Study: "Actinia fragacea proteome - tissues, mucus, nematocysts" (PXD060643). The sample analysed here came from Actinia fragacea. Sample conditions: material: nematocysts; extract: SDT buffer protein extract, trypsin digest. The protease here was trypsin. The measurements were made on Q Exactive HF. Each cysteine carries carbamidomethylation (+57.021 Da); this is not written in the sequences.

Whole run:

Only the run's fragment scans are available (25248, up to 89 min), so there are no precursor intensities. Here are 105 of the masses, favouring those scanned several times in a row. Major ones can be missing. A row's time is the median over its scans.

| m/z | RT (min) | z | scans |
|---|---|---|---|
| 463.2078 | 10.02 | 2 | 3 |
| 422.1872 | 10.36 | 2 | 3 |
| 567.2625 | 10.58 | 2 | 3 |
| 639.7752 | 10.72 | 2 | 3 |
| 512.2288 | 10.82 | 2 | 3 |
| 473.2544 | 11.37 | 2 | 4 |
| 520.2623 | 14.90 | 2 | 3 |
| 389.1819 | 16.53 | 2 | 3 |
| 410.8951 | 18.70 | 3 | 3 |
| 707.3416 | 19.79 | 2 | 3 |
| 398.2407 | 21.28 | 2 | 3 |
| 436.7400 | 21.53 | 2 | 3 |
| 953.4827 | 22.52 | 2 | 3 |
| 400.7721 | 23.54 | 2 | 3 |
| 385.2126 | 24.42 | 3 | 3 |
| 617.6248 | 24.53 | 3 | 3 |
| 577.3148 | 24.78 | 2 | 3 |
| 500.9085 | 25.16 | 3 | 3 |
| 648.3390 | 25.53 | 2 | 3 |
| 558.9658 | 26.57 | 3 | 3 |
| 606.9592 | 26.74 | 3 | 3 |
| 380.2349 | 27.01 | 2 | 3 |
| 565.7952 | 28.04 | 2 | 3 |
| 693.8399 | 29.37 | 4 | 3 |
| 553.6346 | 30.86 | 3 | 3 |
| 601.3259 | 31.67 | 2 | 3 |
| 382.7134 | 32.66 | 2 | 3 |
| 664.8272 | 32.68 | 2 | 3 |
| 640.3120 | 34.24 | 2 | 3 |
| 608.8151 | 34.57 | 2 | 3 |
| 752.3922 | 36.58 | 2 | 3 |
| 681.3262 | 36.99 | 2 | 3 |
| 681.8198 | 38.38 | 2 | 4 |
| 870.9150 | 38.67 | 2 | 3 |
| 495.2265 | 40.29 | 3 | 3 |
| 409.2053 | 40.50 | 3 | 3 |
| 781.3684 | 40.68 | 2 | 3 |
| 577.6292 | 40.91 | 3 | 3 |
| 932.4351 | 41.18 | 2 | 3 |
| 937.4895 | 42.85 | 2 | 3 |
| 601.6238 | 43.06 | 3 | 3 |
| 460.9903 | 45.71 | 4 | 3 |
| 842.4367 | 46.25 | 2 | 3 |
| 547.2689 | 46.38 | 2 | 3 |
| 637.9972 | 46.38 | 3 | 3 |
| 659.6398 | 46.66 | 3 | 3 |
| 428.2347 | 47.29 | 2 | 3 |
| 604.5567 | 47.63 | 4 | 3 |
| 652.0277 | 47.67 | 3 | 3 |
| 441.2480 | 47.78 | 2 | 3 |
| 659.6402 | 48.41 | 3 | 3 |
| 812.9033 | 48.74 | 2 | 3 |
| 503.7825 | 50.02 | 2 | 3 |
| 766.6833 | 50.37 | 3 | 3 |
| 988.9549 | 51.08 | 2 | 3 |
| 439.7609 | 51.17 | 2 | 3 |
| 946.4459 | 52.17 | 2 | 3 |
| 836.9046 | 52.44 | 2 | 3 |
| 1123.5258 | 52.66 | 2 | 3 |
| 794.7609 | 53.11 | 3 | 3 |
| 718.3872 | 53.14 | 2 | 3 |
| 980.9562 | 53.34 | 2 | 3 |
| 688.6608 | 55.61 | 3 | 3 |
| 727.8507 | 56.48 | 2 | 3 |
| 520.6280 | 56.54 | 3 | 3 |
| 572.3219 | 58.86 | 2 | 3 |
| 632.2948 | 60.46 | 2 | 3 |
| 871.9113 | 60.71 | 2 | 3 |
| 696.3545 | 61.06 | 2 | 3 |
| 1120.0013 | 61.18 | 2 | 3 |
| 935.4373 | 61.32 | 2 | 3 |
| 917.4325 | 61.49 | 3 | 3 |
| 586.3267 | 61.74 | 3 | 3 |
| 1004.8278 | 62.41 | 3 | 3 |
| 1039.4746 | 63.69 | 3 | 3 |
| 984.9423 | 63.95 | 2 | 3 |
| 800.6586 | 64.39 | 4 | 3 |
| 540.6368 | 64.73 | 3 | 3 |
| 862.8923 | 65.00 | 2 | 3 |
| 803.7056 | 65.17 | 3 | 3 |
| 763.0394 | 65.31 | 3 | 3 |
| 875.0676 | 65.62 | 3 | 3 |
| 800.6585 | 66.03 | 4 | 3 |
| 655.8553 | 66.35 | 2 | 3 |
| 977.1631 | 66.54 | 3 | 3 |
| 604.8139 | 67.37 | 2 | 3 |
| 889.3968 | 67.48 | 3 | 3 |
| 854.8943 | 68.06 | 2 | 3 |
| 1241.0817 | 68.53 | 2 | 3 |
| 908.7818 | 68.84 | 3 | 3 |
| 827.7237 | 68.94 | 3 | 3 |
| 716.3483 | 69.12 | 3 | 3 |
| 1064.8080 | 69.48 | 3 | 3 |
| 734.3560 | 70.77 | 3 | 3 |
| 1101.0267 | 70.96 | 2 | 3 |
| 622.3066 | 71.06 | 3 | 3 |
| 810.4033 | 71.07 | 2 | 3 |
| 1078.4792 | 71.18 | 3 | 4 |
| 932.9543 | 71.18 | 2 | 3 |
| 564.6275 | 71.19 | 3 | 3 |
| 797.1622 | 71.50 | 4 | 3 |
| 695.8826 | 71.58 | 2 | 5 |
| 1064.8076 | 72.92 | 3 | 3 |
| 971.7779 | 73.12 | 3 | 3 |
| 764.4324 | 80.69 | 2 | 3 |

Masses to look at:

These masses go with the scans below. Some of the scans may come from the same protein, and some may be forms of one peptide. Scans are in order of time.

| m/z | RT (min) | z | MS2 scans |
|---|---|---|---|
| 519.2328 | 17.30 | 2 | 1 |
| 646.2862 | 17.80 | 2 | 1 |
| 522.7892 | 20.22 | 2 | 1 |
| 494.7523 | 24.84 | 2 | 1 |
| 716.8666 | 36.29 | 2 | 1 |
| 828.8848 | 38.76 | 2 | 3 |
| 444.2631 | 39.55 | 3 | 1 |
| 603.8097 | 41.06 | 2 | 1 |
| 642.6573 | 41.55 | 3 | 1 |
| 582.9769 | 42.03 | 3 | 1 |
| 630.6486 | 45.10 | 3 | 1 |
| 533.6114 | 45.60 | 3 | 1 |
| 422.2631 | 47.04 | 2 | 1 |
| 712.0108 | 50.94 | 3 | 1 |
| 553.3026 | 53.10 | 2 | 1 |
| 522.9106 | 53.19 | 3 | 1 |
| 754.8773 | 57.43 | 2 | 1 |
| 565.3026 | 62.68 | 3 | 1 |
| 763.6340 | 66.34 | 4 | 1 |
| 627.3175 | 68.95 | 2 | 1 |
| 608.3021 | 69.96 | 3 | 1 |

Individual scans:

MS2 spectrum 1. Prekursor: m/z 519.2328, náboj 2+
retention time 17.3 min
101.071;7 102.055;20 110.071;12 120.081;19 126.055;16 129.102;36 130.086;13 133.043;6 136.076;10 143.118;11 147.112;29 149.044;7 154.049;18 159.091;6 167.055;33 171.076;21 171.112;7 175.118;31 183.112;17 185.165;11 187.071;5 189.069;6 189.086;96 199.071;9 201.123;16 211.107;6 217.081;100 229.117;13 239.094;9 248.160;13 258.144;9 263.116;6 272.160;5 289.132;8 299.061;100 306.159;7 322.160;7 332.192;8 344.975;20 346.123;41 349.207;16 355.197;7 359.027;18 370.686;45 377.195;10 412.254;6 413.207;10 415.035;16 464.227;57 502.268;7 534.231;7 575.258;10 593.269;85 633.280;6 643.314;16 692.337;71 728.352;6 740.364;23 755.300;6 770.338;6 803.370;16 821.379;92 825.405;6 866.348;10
Assigned peaks: 102.055 (immonium E) | 175.118 (y1) | 189.086 (a2) | 199.071 (b2-H2O) | 201.123 (int EV-CO) | 211.107 (int EV-H2O) | 217.081 (b2) | 229.117 (int EV) | 289.132 (y2-NH3) | 306.159 (y2) | 346.123 (b3) | 377.195 (y3) | 464.227 (y4) | 575.258 (y5-H2O) | 593.269 (y5) | 692.337 (y6) | 803.370 (y7-H2O) | 821.379 (y7)
What it could be:
* SEEVESAMR	0.99
Protein: Protein-L-isoaspartate(D-aspartate) O-methyltransferase (LOC116289658, A0A6P8HIQ0, Actinia tenebrosa)

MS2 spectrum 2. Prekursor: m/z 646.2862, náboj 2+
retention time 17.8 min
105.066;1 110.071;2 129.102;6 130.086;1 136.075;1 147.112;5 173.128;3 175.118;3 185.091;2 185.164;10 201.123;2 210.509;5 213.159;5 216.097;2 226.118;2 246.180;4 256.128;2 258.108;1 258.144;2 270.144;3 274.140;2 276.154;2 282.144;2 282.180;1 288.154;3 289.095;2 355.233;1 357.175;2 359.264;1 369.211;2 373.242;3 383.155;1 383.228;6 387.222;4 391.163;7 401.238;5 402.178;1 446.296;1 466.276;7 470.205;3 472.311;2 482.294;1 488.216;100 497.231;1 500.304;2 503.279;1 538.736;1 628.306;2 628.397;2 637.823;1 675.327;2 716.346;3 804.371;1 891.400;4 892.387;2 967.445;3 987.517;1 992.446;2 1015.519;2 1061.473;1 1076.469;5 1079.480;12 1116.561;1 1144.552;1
Assigned peaks: nothing assigned
What it could be: none found
Several fragments fit a peptide of similar m/z: LVSTSEGDEQVK, 2+, precursor 646.32. Ions: 147.112 (y1) | 213.159 (b2) | 246.180 (y2) | 401.238 (b4) | 503.279 (y4) | 675.327 (y6) | 804.371 (y7) | 891.400 (y8) | 1079.480 (y10)

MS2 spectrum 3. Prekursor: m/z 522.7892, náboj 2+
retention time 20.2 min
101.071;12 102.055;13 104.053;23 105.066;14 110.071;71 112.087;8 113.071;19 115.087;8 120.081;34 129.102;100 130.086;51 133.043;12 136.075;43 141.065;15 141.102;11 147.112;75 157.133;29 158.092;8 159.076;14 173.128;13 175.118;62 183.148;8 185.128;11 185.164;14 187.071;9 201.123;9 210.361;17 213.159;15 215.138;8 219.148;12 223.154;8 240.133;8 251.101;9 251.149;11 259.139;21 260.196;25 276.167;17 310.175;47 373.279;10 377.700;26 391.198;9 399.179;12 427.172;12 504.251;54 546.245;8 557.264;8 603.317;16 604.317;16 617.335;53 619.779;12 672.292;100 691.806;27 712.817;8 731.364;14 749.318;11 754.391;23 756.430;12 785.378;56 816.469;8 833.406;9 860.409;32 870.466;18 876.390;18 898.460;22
Assigned peaks: 102.055 (immonium E) | 112.087 (immonium R-NH3) | 129.102 (y1-H2O) | 130.086 (y1-NH3) | 147.112 (y1) | 260.196 (y2) | 373.279 (y3) | 557.264 (b5) | 672.292 (b6) | 785.378 (b7) | 870.466 (a8) | 898.460 (b8)
What it could be:
* SRSPEDIIK	0.65
Protein: Uncharacterized protein LOC116290211 (LOC116290211, A0A6P8H9E5, Actinia tenebrosa), if the peptide is right

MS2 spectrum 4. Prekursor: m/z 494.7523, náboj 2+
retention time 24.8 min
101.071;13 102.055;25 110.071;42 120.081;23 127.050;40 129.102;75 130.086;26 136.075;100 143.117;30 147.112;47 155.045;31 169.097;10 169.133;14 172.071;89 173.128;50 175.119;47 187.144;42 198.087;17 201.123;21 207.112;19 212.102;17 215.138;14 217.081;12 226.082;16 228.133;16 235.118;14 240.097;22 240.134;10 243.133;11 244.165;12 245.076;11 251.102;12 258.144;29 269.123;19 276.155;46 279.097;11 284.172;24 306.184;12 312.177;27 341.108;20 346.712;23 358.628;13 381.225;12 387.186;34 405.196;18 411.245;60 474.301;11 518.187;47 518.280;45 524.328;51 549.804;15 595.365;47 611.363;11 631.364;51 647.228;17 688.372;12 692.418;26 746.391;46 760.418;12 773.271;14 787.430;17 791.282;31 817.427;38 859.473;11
Assigned peaks: 102.055 (immonium E) | 129.102 (y1-H2O) | 130.086 (y1-NH3) | 147.112 (y1) | 155.045 (b2-NH3) | 172.071 (b2) | 226.082 (b3-NH3) | 258.144 (y2-H2O) | 276.155 (y2) | 341.108 (b4-NH3) | 387.186 (y3-H2O) | 405.196 (y3) | 518.280 (y4) | 631.364 (y5) | 746.391 (y6) | 817.427 (y7)
What it could be:
* GNADLLEEK	0.99
Protein: Protein-L-isoaspartate(D-aspartate) O-methyltransferase (LOC116289658, A0A6P8HIQ0, Actinia tenebrosa)

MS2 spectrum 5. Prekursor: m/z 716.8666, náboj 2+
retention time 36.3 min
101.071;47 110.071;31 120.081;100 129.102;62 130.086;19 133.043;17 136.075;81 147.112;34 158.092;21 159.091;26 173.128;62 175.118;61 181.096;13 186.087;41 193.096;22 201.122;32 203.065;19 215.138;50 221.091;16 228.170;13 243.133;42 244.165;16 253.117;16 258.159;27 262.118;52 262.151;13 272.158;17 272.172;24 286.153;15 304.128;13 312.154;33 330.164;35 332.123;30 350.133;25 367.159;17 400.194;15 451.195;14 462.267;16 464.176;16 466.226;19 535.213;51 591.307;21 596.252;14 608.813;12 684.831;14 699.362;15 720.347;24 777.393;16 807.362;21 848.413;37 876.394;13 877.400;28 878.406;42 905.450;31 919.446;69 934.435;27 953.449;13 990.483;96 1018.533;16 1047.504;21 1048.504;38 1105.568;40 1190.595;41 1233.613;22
Assigned peaks: 101.071 (immonium Q) | 158.092 (y1-NH3) | 175.118 (y1) | 215.138 (a2) | 243.133 (b2) | 262.151 (y2) | 272.158 (int SIA) | 312.154 (b3-H2O) | 330.164 (b3) | 462.267 (y4) | 591.307 (y5) | 720.347 (y6) | 848.413 (y7) | 919.446 (y8) | 953.449 (b9-H2O) | 990.483 (y9) | 1190.595 (y11)
What it could be:
* LESIAAQEESISR	0.99
Protein: SLAIN motif-containing protein 2-like isoform X1 (LOC116291876, A0A6P8HEW2, Actinia tenebrosa)

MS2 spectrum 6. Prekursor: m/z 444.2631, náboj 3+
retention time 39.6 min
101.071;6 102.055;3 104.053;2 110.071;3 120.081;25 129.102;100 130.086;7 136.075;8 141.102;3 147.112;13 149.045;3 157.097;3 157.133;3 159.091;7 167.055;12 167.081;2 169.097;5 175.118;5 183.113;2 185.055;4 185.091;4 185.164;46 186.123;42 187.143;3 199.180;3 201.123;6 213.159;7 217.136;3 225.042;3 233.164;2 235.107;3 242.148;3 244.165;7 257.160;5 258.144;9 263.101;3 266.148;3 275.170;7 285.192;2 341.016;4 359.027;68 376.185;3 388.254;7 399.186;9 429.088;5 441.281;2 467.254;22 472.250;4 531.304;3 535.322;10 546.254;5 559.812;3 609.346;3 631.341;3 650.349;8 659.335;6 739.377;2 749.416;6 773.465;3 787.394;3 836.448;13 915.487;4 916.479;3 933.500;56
Assigned peaks: 101.071 (immonium Q) | 120.081 (immonium F) | 129.102 (y1-H2O) | 130.086 (y1-NH3) | 147.112 (y1) | 185.164 (a2) | 213.159 (b2) | 257.160 (y2-H2O) | 258.144 (y2-NH3) | 275.170 (y2) | 285.192 (int VGK) | 376.185 (int DFL) | 388.254 (y3) | 399.186 (int PSVD) | 467.254 (y8^2) | 531.304 (y9^2) | 535.322 (y4) | 546.254 (int PSVDF) | 559.812 (y10^2) | 609.346 (y11^2) | 650.349 (y5) | 659.335 (int PSVDFL) | 749.416 (y6) | 836.448 (y7) | 915.487 (y8-H2O) | 916.479 (y8-NH3) | 933.500 (y8)
What it could be:
* LVGKPSVDFLQK	0.99
Protein: mitogen-activated protein kinase (LOC116289446, A0A6P8H765, Actinia tenebrosa)

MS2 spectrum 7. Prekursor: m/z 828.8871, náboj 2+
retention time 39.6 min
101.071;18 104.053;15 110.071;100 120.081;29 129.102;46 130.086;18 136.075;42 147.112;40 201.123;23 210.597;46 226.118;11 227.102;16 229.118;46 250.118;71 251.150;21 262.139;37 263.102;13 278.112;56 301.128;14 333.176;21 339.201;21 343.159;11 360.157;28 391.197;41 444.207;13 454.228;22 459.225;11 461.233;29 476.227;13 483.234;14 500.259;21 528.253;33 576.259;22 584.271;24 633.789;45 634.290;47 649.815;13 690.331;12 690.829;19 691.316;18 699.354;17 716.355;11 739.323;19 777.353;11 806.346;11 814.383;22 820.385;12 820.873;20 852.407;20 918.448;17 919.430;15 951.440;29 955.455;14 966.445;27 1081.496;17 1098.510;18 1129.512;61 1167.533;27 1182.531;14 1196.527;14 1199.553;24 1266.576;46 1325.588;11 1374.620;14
Assigned peaks: 101.071 (immonium Q) | 110.071 (immonium H) | 129.102 (y1-H2O) | 130.086 (y1-NH3) | 136.075 (immonium Y) | 147.112 (y1) | 250.118 (a2) | 251.150 (int LH) | 262.139 (y2) | 278.112 (b2) | 301.128 (int HY) | 333.176 (y3) | 391.197 (b3) | 444.207 (y4-NH3) | 461.233 (y4) | 500.259 (a4) | 528.253 (b4) | 576.259 (y5) | 633.789 (y10^2) | 634.290 (y10^2+i) | 690.331 (y11^2) | 690.829 (y11^2+i) | 691.316 (b5) | 739.323 (y6) | 852.407 (y7) | 918.448 (b7) | 966.445 (y8) | 1081.496 (b8) | 1129.512 (y9) | 1196.527 (b9) | 1266.576 (y10)
What it could be:
* NYLHYNLYDQADK	0.99
Protein: 26S proteasome regulatory subunit RPN3 (LOC116304446, A0A6P8IS90, Actinia tenebrosa)

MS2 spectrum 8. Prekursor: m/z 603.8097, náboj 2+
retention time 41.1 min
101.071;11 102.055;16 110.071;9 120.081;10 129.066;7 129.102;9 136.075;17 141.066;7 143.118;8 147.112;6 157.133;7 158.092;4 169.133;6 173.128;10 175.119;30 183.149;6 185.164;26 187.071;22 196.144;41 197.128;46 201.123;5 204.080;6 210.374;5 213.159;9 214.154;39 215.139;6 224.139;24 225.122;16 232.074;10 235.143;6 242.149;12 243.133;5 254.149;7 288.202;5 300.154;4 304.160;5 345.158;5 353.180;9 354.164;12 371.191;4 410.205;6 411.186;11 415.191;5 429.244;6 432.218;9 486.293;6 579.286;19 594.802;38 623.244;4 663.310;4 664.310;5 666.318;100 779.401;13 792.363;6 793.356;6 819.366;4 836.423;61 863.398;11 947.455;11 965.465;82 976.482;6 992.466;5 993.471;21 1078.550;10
Assigned peaks: 101.071 (a1) | 102.055 (immonium E) | 120.081 (immonium F) | 158.092 (y1-NH3) | 173.128 (int IS-CO) | 175.119 (y1) | 187.071 (int EG) | 201.123 (int IS) | 214.154 (a2) | 215.139 (int LE-CO) | 224.139 (b2-H2O) | 225.122 (b2-NH3) | 242.149 (b2) | 243.133 (int LE) | 300.154 (int LEG) | 304.160 (y2) | 353.180 (b3-H2O) | 354.164 (b3-NH3) | 371.191 (b3) | 410.205 (b4-H2O) | 411.186 (b4-NH3) | 415.191 (y3-NH3) | 432.218 (y3) | 579.286 (y4) | 594.802 (p-H2O^2) | 666.318 (y5) | 779.401 (y6) | 836.423 (y7) | 947.455 (y8-H2O) | 965.465 (y8) | 1078.550 (y9)
What it could be:
* QLEGISFQER	0.99
Protein: Protein D2-like (LOC116291164, A0A6P8HEJ6, Actinia tenebrosa)

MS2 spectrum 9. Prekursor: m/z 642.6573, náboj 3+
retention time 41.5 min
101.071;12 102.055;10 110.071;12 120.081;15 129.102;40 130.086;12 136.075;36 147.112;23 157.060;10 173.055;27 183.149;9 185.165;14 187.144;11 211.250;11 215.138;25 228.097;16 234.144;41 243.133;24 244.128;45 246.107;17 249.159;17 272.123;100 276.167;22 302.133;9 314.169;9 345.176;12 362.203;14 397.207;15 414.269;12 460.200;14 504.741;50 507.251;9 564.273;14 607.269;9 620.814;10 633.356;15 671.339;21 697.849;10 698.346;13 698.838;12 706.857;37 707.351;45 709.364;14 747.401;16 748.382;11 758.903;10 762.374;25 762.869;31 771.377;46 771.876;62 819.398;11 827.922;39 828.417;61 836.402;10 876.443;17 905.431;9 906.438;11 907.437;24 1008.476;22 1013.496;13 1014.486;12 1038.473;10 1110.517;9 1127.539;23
Assigned peaks: 101.071 (immonium Q) | 102.055 (immonium E) | 110.071 (immonium H) | 129.102 (y1-H2O) | 130.086 (y1-NH3) | 147.112 (y1) | 173.055 (b2) | 187.144 (int TI-CO) | 215.138 (int TI) | 234.144 (y2) | 243.133 (int IE) | 244.128 (a3) | 272.123 (b3) | 302.133 (int EAT) | 314.169 (int IEA) | 345.176 (y3-NH3) | 362.203 (y3) | 507.251 (y9^2) | 564.273 (y10^2) | 620.814 (y11^2) | 633.356 (y6) | 671.339 (y12^2) | 697.849 (y13-H2O^2) | 698.346 (y13-NH3^2) | 706.857 (y13^2) | 747.401 (y7) | 762.374 (y14-H2O^2) | 762.869 (y14-NH3^2) | 771.377 (y14^2) | 771.876 (y14^2+i) | 827.922 (y15^2) | 828.417 (y15^2+i) | 876.443 (y8) | 1013.496 (y9) | 1110.517 (y10-NH3) | 1127.539 (y10)
What it could be:
* DGVIEATINHENGTLQSK	0.99
Protein: 26S proteasome regulatory subunit RPN3 (LOC116304446, A0A6P8IS90, Actinia tenebrosa)

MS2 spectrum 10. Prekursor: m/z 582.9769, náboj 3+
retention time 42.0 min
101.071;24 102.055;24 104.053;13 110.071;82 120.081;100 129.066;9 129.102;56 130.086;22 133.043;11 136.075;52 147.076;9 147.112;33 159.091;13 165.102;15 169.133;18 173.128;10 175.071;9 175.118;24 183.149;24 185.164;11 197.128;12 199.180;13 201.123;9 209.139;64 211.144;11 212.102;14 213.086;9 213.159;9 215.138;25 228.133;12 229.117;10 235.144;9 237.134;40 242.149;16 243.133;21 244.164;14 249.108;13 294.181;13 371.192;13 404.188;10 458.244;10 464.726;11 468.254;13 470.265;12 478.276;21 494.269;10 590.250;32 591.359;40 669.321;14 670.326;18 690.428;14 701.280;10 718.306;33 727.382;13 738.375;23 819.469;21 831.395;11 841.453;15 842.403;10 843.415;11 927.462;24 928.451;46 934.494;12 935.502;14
Assigned peaks: 101.071 (immonium Q) | 102.055 (immonium E) | 110.071 (immonium H) | 175.118 (y1) | 209.139 (a2) | 228.133 (int VAG) | 237.134 (b2) | 242.149 (int AGI) | 404.188 (y4) | 464.726 (y9^2) | 478.276 (b5) | 590.250 (y6) | 591.359 (b6) | 690.428 (b7) | 701.280 (y7-NH3) | 718.306 (y7) | 819.469 (b8) | 831.395 (y8) | 928.451 (y9)
What it could be:
* HVAGILVEPIQGEGGDR	0.99
Protein: (S)-3-amino-2-methylpropionate transaminase (LOC116302379, A0A6P8IL65, Actinia tenebrosa)

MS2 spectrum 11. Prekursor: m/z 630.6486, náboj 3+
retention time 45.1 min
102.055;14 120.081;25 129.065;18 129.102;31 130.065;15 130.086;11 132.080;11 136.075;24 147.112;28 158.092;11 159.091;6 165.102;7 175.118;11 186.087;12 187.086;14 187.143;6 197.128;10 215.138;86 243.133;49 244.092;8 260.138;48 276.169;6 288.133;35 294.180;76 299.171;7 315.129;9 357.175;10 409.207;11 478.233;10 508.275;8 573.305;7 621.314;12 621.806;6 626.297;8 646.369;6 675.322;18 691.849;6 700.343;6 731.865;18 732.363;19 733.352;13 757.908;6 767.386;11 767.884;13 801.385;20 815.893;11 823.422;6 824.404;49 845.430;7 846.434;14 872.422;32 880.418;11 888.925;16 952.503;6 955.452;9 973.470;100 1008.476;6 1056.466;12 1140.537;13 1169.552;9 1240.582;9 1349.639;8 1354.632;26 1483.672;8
Assigned peaks: nothing assigned
What it could be: unidentified

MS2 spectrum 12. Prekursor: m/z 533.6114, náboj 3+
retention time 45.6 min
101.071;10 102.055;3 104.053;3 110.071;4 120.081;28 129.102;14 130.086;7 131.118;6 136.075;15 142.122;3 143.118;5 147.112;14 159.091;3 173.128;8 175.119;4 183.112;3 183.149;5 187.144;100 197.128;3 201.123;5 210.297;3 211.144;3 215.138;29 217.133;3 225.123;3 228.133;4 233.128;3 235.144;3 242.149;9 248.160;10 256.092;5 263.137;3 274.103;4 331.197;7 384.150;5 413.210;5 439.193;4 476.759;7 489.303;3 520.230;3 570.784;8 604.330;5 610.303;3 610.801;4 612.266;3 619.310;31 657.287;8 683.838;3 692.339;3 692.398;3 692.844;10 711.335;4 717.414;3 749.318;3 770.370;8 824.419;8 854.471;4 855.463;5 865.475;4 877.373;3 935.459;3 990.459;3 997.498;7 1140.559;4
Assigned peaks: 101.071 (immonium Q) | 110.071 (immonium H) | 120.081 (immonium F) | 129.102 (y1-H2O) | 130.086 (y1-NH3) | 147.112 (y1) | 187.144 (a2) | 197.128 (b2-H2O) | 215.138 (b2) | 242.149 (int QL) | 248.160 (y2) | 384.150 (int PGND) | 413.210 (y11^3) | 489.303 (y4) | 570.784 (y10^2) | 604.330 (y5) | 610.303 (y11-H2O^2) | 610.801 (y11-NH3^2) | 619.310 (y11^2) | 683.838 (y12-H2O^2) | 692.844 (y12^2) | 717.414 (y6) | 854.471 (y7) | 1140.559 (y10)
What it could be:
* TLFPGNDHIDQLTK	0.99
Protein: mitogen-activated protein kinase (LOC116289446, A0A6P8H765, Actinia tenebrosa)

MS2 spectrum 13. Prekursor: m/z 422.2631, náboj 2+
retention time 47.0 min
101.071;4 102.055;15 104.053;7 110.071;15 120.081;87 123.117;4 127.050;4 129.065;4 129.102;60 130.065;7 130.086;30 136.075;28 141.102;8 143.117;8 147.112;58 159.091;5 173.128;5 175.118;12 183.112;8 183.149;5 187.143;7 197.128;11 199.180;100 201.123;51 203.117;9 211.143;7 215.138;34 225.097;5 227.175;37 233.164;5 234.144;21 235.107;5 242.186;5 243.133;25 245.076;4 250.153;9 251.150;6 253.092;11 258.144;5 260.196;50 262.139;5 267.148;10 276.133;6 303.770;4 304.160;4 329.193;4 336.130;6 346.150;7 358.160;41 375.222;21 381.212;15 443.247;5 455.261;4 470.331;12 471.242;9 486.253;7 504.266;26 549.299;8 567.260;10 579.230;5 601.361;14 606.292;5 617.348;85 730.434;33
Assigned peaks: 102.055 (immonium E) | 129.102 (y1-H2O) | 130.086 (y1-NH3) | 147.112 (y1) | 199.180 (a2) | 227.175 (b2) | 242.186 (y2-H2O) | 260.196 (y2) | 358.160 (int LED) | 375.222 (y3) | 471.242 (int ILED) | 486.253 (y4-H2O) | 504.266 (y4) | 617.348 (y5) | 730.434 (y6)
What it could be:
* LILEDIK	0.98
Protein: 26S proteasome regulatory subunit RPN3 (LOC116304446, A0A6P8IS90, Actinia tenebrosa)

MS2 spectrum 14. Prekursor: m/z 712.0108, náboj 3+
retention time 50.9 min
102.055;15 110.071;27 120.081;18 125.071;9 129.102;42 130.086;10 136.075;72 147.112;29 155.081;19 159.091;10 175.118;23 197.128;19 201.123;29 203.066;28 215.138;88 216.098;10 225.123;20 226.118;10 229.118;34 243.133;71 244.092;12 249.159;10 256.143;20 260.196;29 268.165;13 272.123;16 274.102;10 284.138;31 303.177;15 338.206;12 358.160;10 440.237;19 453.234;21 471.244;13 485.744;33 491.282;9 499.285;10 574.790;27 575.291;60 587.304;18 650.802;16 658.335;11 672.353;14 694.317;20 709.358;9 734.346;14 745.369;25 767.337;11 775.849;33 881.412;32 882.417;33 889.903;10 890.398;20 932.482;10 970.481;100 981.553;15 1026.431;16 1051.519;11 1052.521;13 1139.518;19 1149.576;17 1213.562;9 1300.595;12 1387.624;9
Assigned peaks: 102.055 (a1) | 110.071 (immonium H) | 120.081 (immonium F) | 136.075 (immonium Y) | 175.118 (y1) | 201.123 (int ID-CO) | 215.138 (a2) | 216.098 (int QS) | 225.123 (b2-H2O) | 226.118 (int PQ) | 229.118 (int ID) | 243.133 (b2) | 244.092 (int NE) | 303.177 (y2) | 338.206 (b3-H2O) | 440.237 (y3) | 453.234 (b4-H2O) | 471.244 (b4) | 485.744 (y8^2) | 587.304 (y4) | 650.802 (y11^2) | 658.335 (y5) | 694.317 (y12^2) | 745.369 (y6) | 767.337 (y13-NH3^2) | 775.849 (y13^2) | 889.903 (y15^2) | 890.398 (y15^2+i) | 970.481 (y8) | 1213.562 (y10) | 1300.595 (y11) | 1387.624 (y12)
What it could be:
* ELIDIYSSNEPQSAFHQR	0.99
Protein: 26S proteasome regulatory subunit RPN3 (LOC116304446, A0A6P8IS90, Actinia tenebrosa)

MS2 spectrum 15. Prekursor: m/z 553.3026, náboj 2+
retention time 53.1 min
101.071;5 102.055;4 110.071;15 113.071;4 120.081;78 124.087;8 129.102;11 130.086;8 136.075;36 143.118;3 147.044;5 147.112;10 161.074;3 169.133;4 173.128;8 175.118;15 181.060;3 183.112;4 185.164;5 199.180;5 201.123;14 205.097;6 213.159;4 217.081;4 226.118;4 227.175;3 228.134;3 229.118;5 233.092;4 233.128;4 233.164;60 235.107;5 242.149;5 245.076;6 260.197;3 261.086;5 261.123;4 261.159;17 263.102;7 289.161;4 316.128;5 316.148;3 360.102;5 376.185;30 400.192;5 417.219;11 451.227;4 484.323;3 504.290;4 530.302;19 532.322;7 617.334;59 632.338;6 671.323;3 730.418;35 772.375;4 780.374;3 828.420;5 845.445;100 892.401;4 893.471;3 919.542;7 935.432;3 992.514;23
Assigned peaks: 101.071 (immonium Q) | 120.081 (immonium F) | 173.128 (int LS-CO) | 175.118 (y1) | 183.112 (int LS-H2O) | 201.123 (int LS) | 229.118 (int DL) | 233.164 (a2) | 235.107 (int FD-CO) | 242.149 (int IQ) | 261.159 (b2) | 263.102 (int FD) | 289.161 (y2) | 316.148 (int DLS) | 376.185 (b3) | 400.192 (y3-NH3) | 417.219 (y3) | 530.302 (y4) | 617.334 (y5) | 730.418 (y6) | 828.420 (y7-NH3) | 845.445 (y7) | 992.514 (y8)
What it could be:
* LFDLSIQNR	0.99
Protein: Isocitrate dehydrogenase [NADP] (LOC116307767, A0A6P8J1Y7, Actinia tenebrosa)

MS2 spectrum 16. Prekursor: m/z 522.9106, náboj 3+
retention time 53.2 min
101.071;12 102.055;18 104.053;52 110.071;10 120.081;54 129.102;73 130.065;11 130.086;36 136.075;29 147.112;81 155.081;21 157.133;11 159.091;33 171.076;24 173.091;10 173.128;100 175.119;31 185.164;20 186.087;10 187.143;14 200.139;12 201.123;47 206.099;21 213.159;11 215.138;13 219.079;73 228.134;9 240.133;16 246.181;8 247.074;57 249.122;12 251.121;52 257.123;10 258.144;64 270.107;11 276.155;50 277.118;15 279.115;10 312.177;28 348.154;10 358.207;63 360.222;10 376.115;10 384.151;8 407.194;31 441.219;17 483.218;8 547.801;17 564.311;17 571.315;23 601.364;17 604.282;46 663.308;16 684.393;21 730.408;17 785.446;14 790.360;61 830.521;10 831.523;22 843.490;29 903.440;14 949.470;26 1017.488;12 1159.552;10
Assigned peaks: 102.055 (immonium E) | 104.053 (immonium M) | 110.071 (immonium H) | 120.081 (immonium F) | 136.075 (immonium Y) | 159.091 (immonium W) | 175.119 (y1) | 251.121 (a2) | 257.123 (int AAN) | 279.115 (b2) | 312.177 (y2) | 348.154 (int FEA) | 441.219 (y3) | 604.282 (y4) | 790.360 (y5) | 903.440 (y6) | 1017.488 (y7) | 1159.552 (y9)
What it could be:
* MFEAANIWYEHR	0.99
Protein: Isocitrate dehydrogenase [NADP] (LOC116307767, A0A6P8J1Y7, Actinia tenebrosa)
Probable second peptide in the scan: VKVEDLVTINVPGGK, 3+, precursor 523.31. Ions: 147.112 (y1) | 358.207 (y4) | 571.315 (y6) | 684.393 (b6) | 785.446 (y8)

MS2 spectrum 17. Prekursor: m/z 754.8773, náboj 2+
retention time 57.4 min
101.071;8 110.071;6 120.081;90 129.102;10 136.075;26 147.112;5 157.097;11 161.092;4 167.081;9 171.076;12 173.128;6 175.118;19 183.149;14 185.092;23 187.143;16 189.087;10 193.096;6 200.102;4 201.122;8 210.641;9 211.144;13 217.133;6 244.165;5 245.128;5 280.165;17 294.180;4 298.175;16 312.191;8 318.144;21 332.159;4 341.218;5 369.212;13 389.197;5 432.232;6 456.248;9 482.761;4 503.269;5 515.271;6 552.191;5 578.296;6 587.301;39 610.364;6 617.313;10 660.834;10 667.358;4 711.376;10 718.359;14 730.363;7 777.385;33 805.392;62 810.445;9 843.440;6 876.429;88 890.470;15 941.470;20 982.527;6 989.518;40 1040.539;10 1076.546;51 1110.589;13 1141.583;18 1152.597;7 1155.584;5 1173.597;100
Assigned peaks: 120.081 (immonium F) | 157.097 (int PS-CO) | 161.092 (a2) | 167.081 (int PS-H2O) | 171.076 (b2-H2O) | 173.128 (int SL-CO) | 175.118 (y1) | 185.092 (int PS) | 189.087 (b2) | 201.122 (int SL) | 217.133 (int FP-CO) | 245.128 (int FP) | 280.165 (int PSL-H2O) | 298.175 (int PSL) | 318.144 (b3-H2O) | 332.159 (int FPS) | 369.212 (int PSLA) | 432.232 (y3) | 503.269 (y4) | 578.296 (y11-H2O^2) | 587.301 (y11^2) | 617.313 (y5) | 660.834 (y12^2) | 718.359 (y6) | 805.392 (y7) | 876.429 (y8) | 989.518 (y9) | 1076.546 (y10) | 1155.584 (y11-H2O) | 1173.597 (y11)
What it could be:
* STFPSLASTNAWAR	0.99
Protein: 26S proteasome regulatory subunit RPN3 (LOC116304446, A0A6P8IS90, Actinia tenebrosa)

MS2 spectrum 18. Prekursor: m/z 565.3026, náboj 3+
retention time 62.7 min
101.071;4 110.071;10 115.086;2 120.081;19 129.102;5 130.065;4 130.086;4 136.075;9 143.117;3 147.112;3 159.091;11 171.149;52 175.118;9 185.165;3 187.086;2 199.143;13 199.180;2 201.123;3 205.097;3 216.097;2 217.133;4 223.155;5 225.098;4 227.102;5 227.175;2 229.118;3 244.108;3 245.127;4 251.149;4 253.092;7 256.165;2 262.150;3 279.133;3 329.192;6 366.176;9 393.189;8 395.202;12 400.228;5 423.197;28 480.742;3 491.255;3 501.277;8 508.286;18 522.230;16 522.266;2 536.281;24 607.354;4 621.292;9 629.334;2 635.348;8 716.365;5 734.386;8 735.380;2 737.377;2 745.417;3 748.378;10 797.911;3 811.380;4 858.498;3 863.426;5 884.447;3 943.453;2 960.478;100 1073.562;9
Assigned peaks: 110.071 (immonium H) | 171.149 (a2) | 175.118 (y1) | 199.143 (b2) | 201.123 (int ID-CO) | 223.155 (int HI-CO) | 225.098 (int DH-CO) | 227.102 (int PE) | 229.118 (int ID) | 245.127 (y2-NH3) | 251.149 (int HI) | 253.092 (int DH) | 256.165 (b3) | 262.150 (y2) | 366.176 (int IDH) | 393.189 (y3) | 423.197 (int GIDH) | 480.742 (y8^2) | 522.230 (y4) | 716.365 (y6-H2O) | 734.386 (y6) | 748.378 (y13^2) | 797.911 (y14^2) | 863.426 (y7) | 943.453 (y8-NH3) | 960.478 (y8) | 1073.562 (y9)
What it could be:
* VVGIDHIPELVEMSR	0.99
Protein: Protein-L-isoaspartate(D-aspartate) O-methyltransferase (LOC116289658, A0A6P8HIQ0, Actinia tenebrosa)

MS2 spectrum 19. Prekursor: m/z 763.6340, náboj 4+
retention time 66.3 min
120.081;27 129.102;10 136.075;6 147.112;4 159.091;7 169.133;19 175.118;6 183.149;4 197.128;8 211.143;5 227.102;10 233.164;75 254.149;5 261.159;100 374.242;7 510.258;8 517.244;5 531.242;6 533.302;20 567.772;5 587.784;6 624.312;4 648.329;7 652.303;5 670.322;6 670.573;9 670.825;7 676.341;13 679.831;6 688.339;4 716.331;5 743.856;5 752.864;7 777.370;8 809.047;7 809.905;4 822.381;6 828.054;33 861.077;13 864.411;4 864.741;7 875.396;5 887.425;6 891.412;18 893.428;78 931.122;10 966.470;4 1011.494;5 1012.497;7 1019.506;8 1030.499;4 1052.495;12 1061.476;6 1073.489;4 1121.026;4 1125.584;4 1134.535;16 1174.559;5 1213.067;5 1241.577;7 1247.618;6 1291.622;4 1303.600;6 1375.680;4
Assigned peaks: 120.081 (immonium F) | 159.091 (immonium W) | 169.133 (int PV-CO) | 175.118 (y1) | 183.149 (int IP-CO) | 197.128 (int PV) | 211.143 (int IP) | 233.164 (a2) | 254.149 (int PVG) | 261.159 (b2) | 374.242 (b3) | 510.258 (y9^2) | 533.302 (y5) | 567.772 (y10^2) | 624.312 (y11^2) | 648.329 (y6) | 670.322 (y24^4) | 670.573 (y24^4+i) | 670.825 (y24^4+2i) | 679.831 (y12-NH3^2) | 688.339 (y12^2) | 743.856 (y13-H2O^2) | 752.864 (y13^2) | 777.370 (y7) | 809.047 (y21^3) | 828.054 (y22^3) | 861.077 (y23^3) | 891.412 (y8) | 893.428 (y24^3) | 931.122 (y25^3) | 966.470 (y16^2) | 1019.506 (y9) | 1052.495 (y18^2) | 1121.026 (y19^2) | 1134.535 (y10) | 1213.067 (y21^2) | 1241.577 (y22^2) | 1247.618 (y11) | 1375.680 (y12)
What it could be:
* LFIPVGPSHGDQWLEQIDKNEDGSITR	0.99
Protein: Protein-L-isoaspartate(D-aspartate) O-methyltransferase (LOC116289658, A0A6P8HIQ0, Actinia tenebrosa)

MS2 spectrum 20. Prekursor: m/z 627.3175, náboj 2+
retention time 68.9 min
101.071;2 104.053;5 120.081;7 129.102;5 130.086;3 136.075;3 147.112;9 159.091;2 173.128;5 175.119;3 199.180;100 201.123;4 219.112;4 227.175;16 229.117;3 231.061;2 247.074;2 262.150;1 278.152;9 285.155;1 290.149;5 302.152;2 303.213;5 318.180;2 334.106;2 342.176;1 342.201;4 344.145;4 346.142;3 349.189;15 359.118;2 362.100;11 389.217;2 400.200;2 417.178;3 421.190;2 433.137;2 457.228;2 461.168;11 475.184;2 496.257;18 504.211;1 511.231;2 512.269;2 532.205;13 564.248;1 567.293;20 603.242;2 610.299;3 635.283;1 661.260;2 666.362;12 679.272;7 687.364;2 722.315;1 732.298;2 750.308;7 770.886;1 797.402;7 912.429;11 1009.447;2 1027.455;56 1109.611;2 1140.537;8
Assigned peaks: 104.053 (immonium M) | 120.081 (immonium F) | 129.102 (y1-H2O) | 130.086 (y1-NH3) | 147.112 (y1) | 199.180 (a2) | 201.123 (int ID-CO) | 219.112 (int AF) | 227.175 (b2) | 229.117 (int ID) | 231.061 (int DD) | 247.074 (int DM) | 278.152 (y2) | 290.149 (int AFA) | 302.152 (int MVA) | 318.180 (int VAF) | 342.201 (b3) | 344.145 (int IDD) | 346.142 (int DMV) | 349.189 (y3) | 362.100 (int DDM) | 389.217 (int VAFA) | 417.178 (int DMVA) | 421.190 (int AFAM) | 457.228 (b4) | 461.168 (int DDMV) | 475.184 (int IDDM) | 496.257 (y4) | 567.293 (y5) | 666.362 (y6) | 797.402 (y7) | 912.429 (y8) | 1009.447 (y9-H2O) | 1027.455 (y9) | 1140.537 (y10)
What it could be:
* LIDDMVAFAMK	0.99
Protein: Isocitrate dehydrogenase [NADP] (LOC116307767, A0A6P8J1Y7, Actinia tenebrosa)

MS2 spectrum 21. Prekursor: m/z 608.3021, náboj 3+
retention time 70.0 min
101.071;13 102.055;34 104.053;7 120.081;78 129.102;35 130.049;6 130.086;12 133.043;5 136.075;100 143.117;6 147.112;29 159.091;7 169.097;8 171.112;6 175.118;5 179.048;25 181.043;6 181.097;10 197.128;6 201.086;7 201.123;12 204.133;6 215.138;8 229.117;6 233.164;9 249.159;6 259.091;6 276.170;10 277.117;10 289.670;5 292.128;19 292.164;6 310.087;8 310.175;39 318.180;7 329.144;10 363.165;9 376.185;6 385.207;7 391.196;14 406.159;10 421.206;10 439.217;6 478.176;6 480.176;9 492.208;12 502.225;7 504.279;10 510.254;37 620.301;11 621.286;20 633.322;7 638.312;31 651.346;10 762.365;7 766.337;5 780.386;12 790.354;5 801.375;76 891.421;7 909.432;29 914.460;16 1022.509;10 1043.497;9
Assigned peaks: 101.071 (immonium Q) | 102.055 (immonium E) | 120.081 (immonium F) | 129.102 (y1-H2O) | 130.086 (y1-NH3) | 136.075 (immonium Y) | 147.112 (y1) | 201.086 (int AE) | 201.123 (int DI-CO) | 229.117 (int DI) | 259.091 (int EE) | 276.170 (b2) | 277.117 (int FE) | 292.128 (int YQ) | 292.164 (y2-H2O) | 310.175 (y2) | 329.144 (int QAE) | 363.165 (int YQA) | 376.185 (int DIF) | 391.196 (b3) | 406.159 (int FEE) | 421.206 (y3-H2O) | 439.217 (y3) | 492.208 (int YQAE) | 504.279 (b4) | 510.254 (y4) | 620.301 (y5-H2O) | 621.286 (y5-NH3) | 638.312 (y5) | 651.346 (b5) | 780.386 (b6) | 801.375 (y6) | 891.421 (b7-H2O) | 909.432 (b7) | 914.460 (y7) | 1022.509 (b8) | 1043.497 (y8)
What it could be:
* FKDIFEEIYQAEYK	0.99
Protein: Isocitrate dehydrogenase [NADP] (LOC116307767, A0A6P8J1Y7, Actinia tenebrosa)

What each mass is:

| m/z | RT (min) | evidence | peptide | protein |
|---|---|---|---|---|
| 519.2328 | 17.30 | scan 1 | SEEVESAMR | Protein-L-isoaspartate(D-aspartate) O-methyltransferase (A0A6P8HIQ0) |
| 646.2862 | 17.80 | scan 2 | unknown | - |
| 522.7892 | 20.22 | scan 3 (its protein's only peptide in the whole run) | SRSPEDIIK (uncertain) | Uncharacterized protein LOC116290211 (A0A6P8H9E5), if the peptide is right (rests on one peptide) |
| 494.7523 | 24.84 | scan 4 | GNADLLEEK | Protein-L-isoaspartate(D-aspartate) O-methyltransferase (A0A6P8HIQ0) |
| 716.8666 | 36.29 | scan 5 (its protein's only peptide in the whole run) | LESIAAQEESISR | SLAIN motif-containing protein 2-like isoform X1 (A0A6P8HEW2) (rests on one peptide) |
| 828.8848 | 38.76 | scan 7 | NYLHYNLYDQADK | 26S proteasome regulatory subunit RPN3 (A0A6P8IS90) |
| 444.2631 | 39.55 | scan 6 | LVGKPSVDFLQK | mitogen-activated protein kinase (A0A6P8H765) |
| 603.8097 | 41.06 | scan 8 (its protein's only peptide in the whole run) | QLEGISFQER | Protein D2-like (A0A6P8HEJ6) (rests on one peptide) |
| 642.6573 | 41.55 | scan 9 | DGVIEATINHENGTLQSK | 26S proteasome regulatory subunit RPN3 (A0A6P8IS90) |
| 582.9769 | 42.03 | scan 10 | HVAGILVEPIQGEGGDR | (S)-3-amino-2-methylpropionate transaminase (A0A6P8IL65) |
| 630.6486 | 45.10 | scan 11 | unknown | - |
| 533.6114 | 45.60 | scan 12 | TLFPGNDHIDQLTK | mitogen-activated protein kinase (A0A6P8H765) |
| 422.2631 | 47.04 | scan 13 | LILEDIK | 26S proteasome regulatory subunit RPN3 (A0A6P8IS90) |
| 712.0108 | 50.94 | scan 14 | ELIDIYSSNEPQSAFHQR | 26S proteasome regulatory subunit RPN3 (A0A6P8IS90) |
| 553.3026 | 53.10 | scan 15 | LFDLSIQNR | Isocitrate dehydrogenase [NADP] (A0A6P8J1Y7) |
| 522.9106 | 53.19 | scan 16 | MFEAANIWYEHR | Isocitrate dehydrogenase [NADP] (A0A6P8J1Y7) |
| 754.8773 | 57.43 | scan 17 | STFPSLASTNAWAR | 26S proteasome regulatory subunit RPN3 (A0A6P8IS90) |
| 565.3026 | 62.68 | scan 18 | VVGIDHIPELVEMSR | Protein-L-isoaspartate(D-aspartate) O-methyltransferase (A0A6P8HIQ0) |
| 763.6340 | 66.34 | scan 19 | LFIPVGPSHGDQWLEQIDKNEDGSITR | Protein-L-isoaspartate(D-aspartate) O-methyltransferase (A0A6P8HIQ0) |
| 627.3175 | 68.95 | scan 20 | LIDDMVAFAMK | Isocitrate dehydrogenase [NADP] (A0A6P8J1Y7) |
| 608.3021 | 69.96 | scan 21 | FKDIFEEIYQAEYK | Isocitrate dehydrogenase [NADP] (A0A6P8J1Y7) |

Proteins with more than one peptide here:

- Scans 1, 4, 18 and 19: 4 peptides of Protein-L-isoaspartate(D-aspartate) O-methyltransferase (LOC116289658, A0A6P8HIQ0, Actinia tenebrosa). These scans cover residues 99-107, 180-194, 200-208 and 253-279 of its 300 residues.
- Scans 6 and 12: 2 peptides of mitogen-activated protein kinase (LOC116289446, A0A6P8H765, Actinia tenebrosa). These scans cover residues 228-241 and 245-256 of its 372 residues.
- Scans 7, 9, 13, 14 and 17: 5 peptides of 26S proteasome regulatory subunit RPN3 (LOC116304446, A0A6P8IS90, Actinia tenebrosa). These scans cover residues 35-41, 223-235, 240-253 and 410-445 of its 499 residues.
- Scans 15, 16, 20 and 21: 4 peptides of Isocitrate dehydrogenase [NADP] (LOC116307767, A0A6P8J1Y7, Actinia tenebrosa). These scans cover residues 40-48, 222-235 and 237-259 of its 412 residues.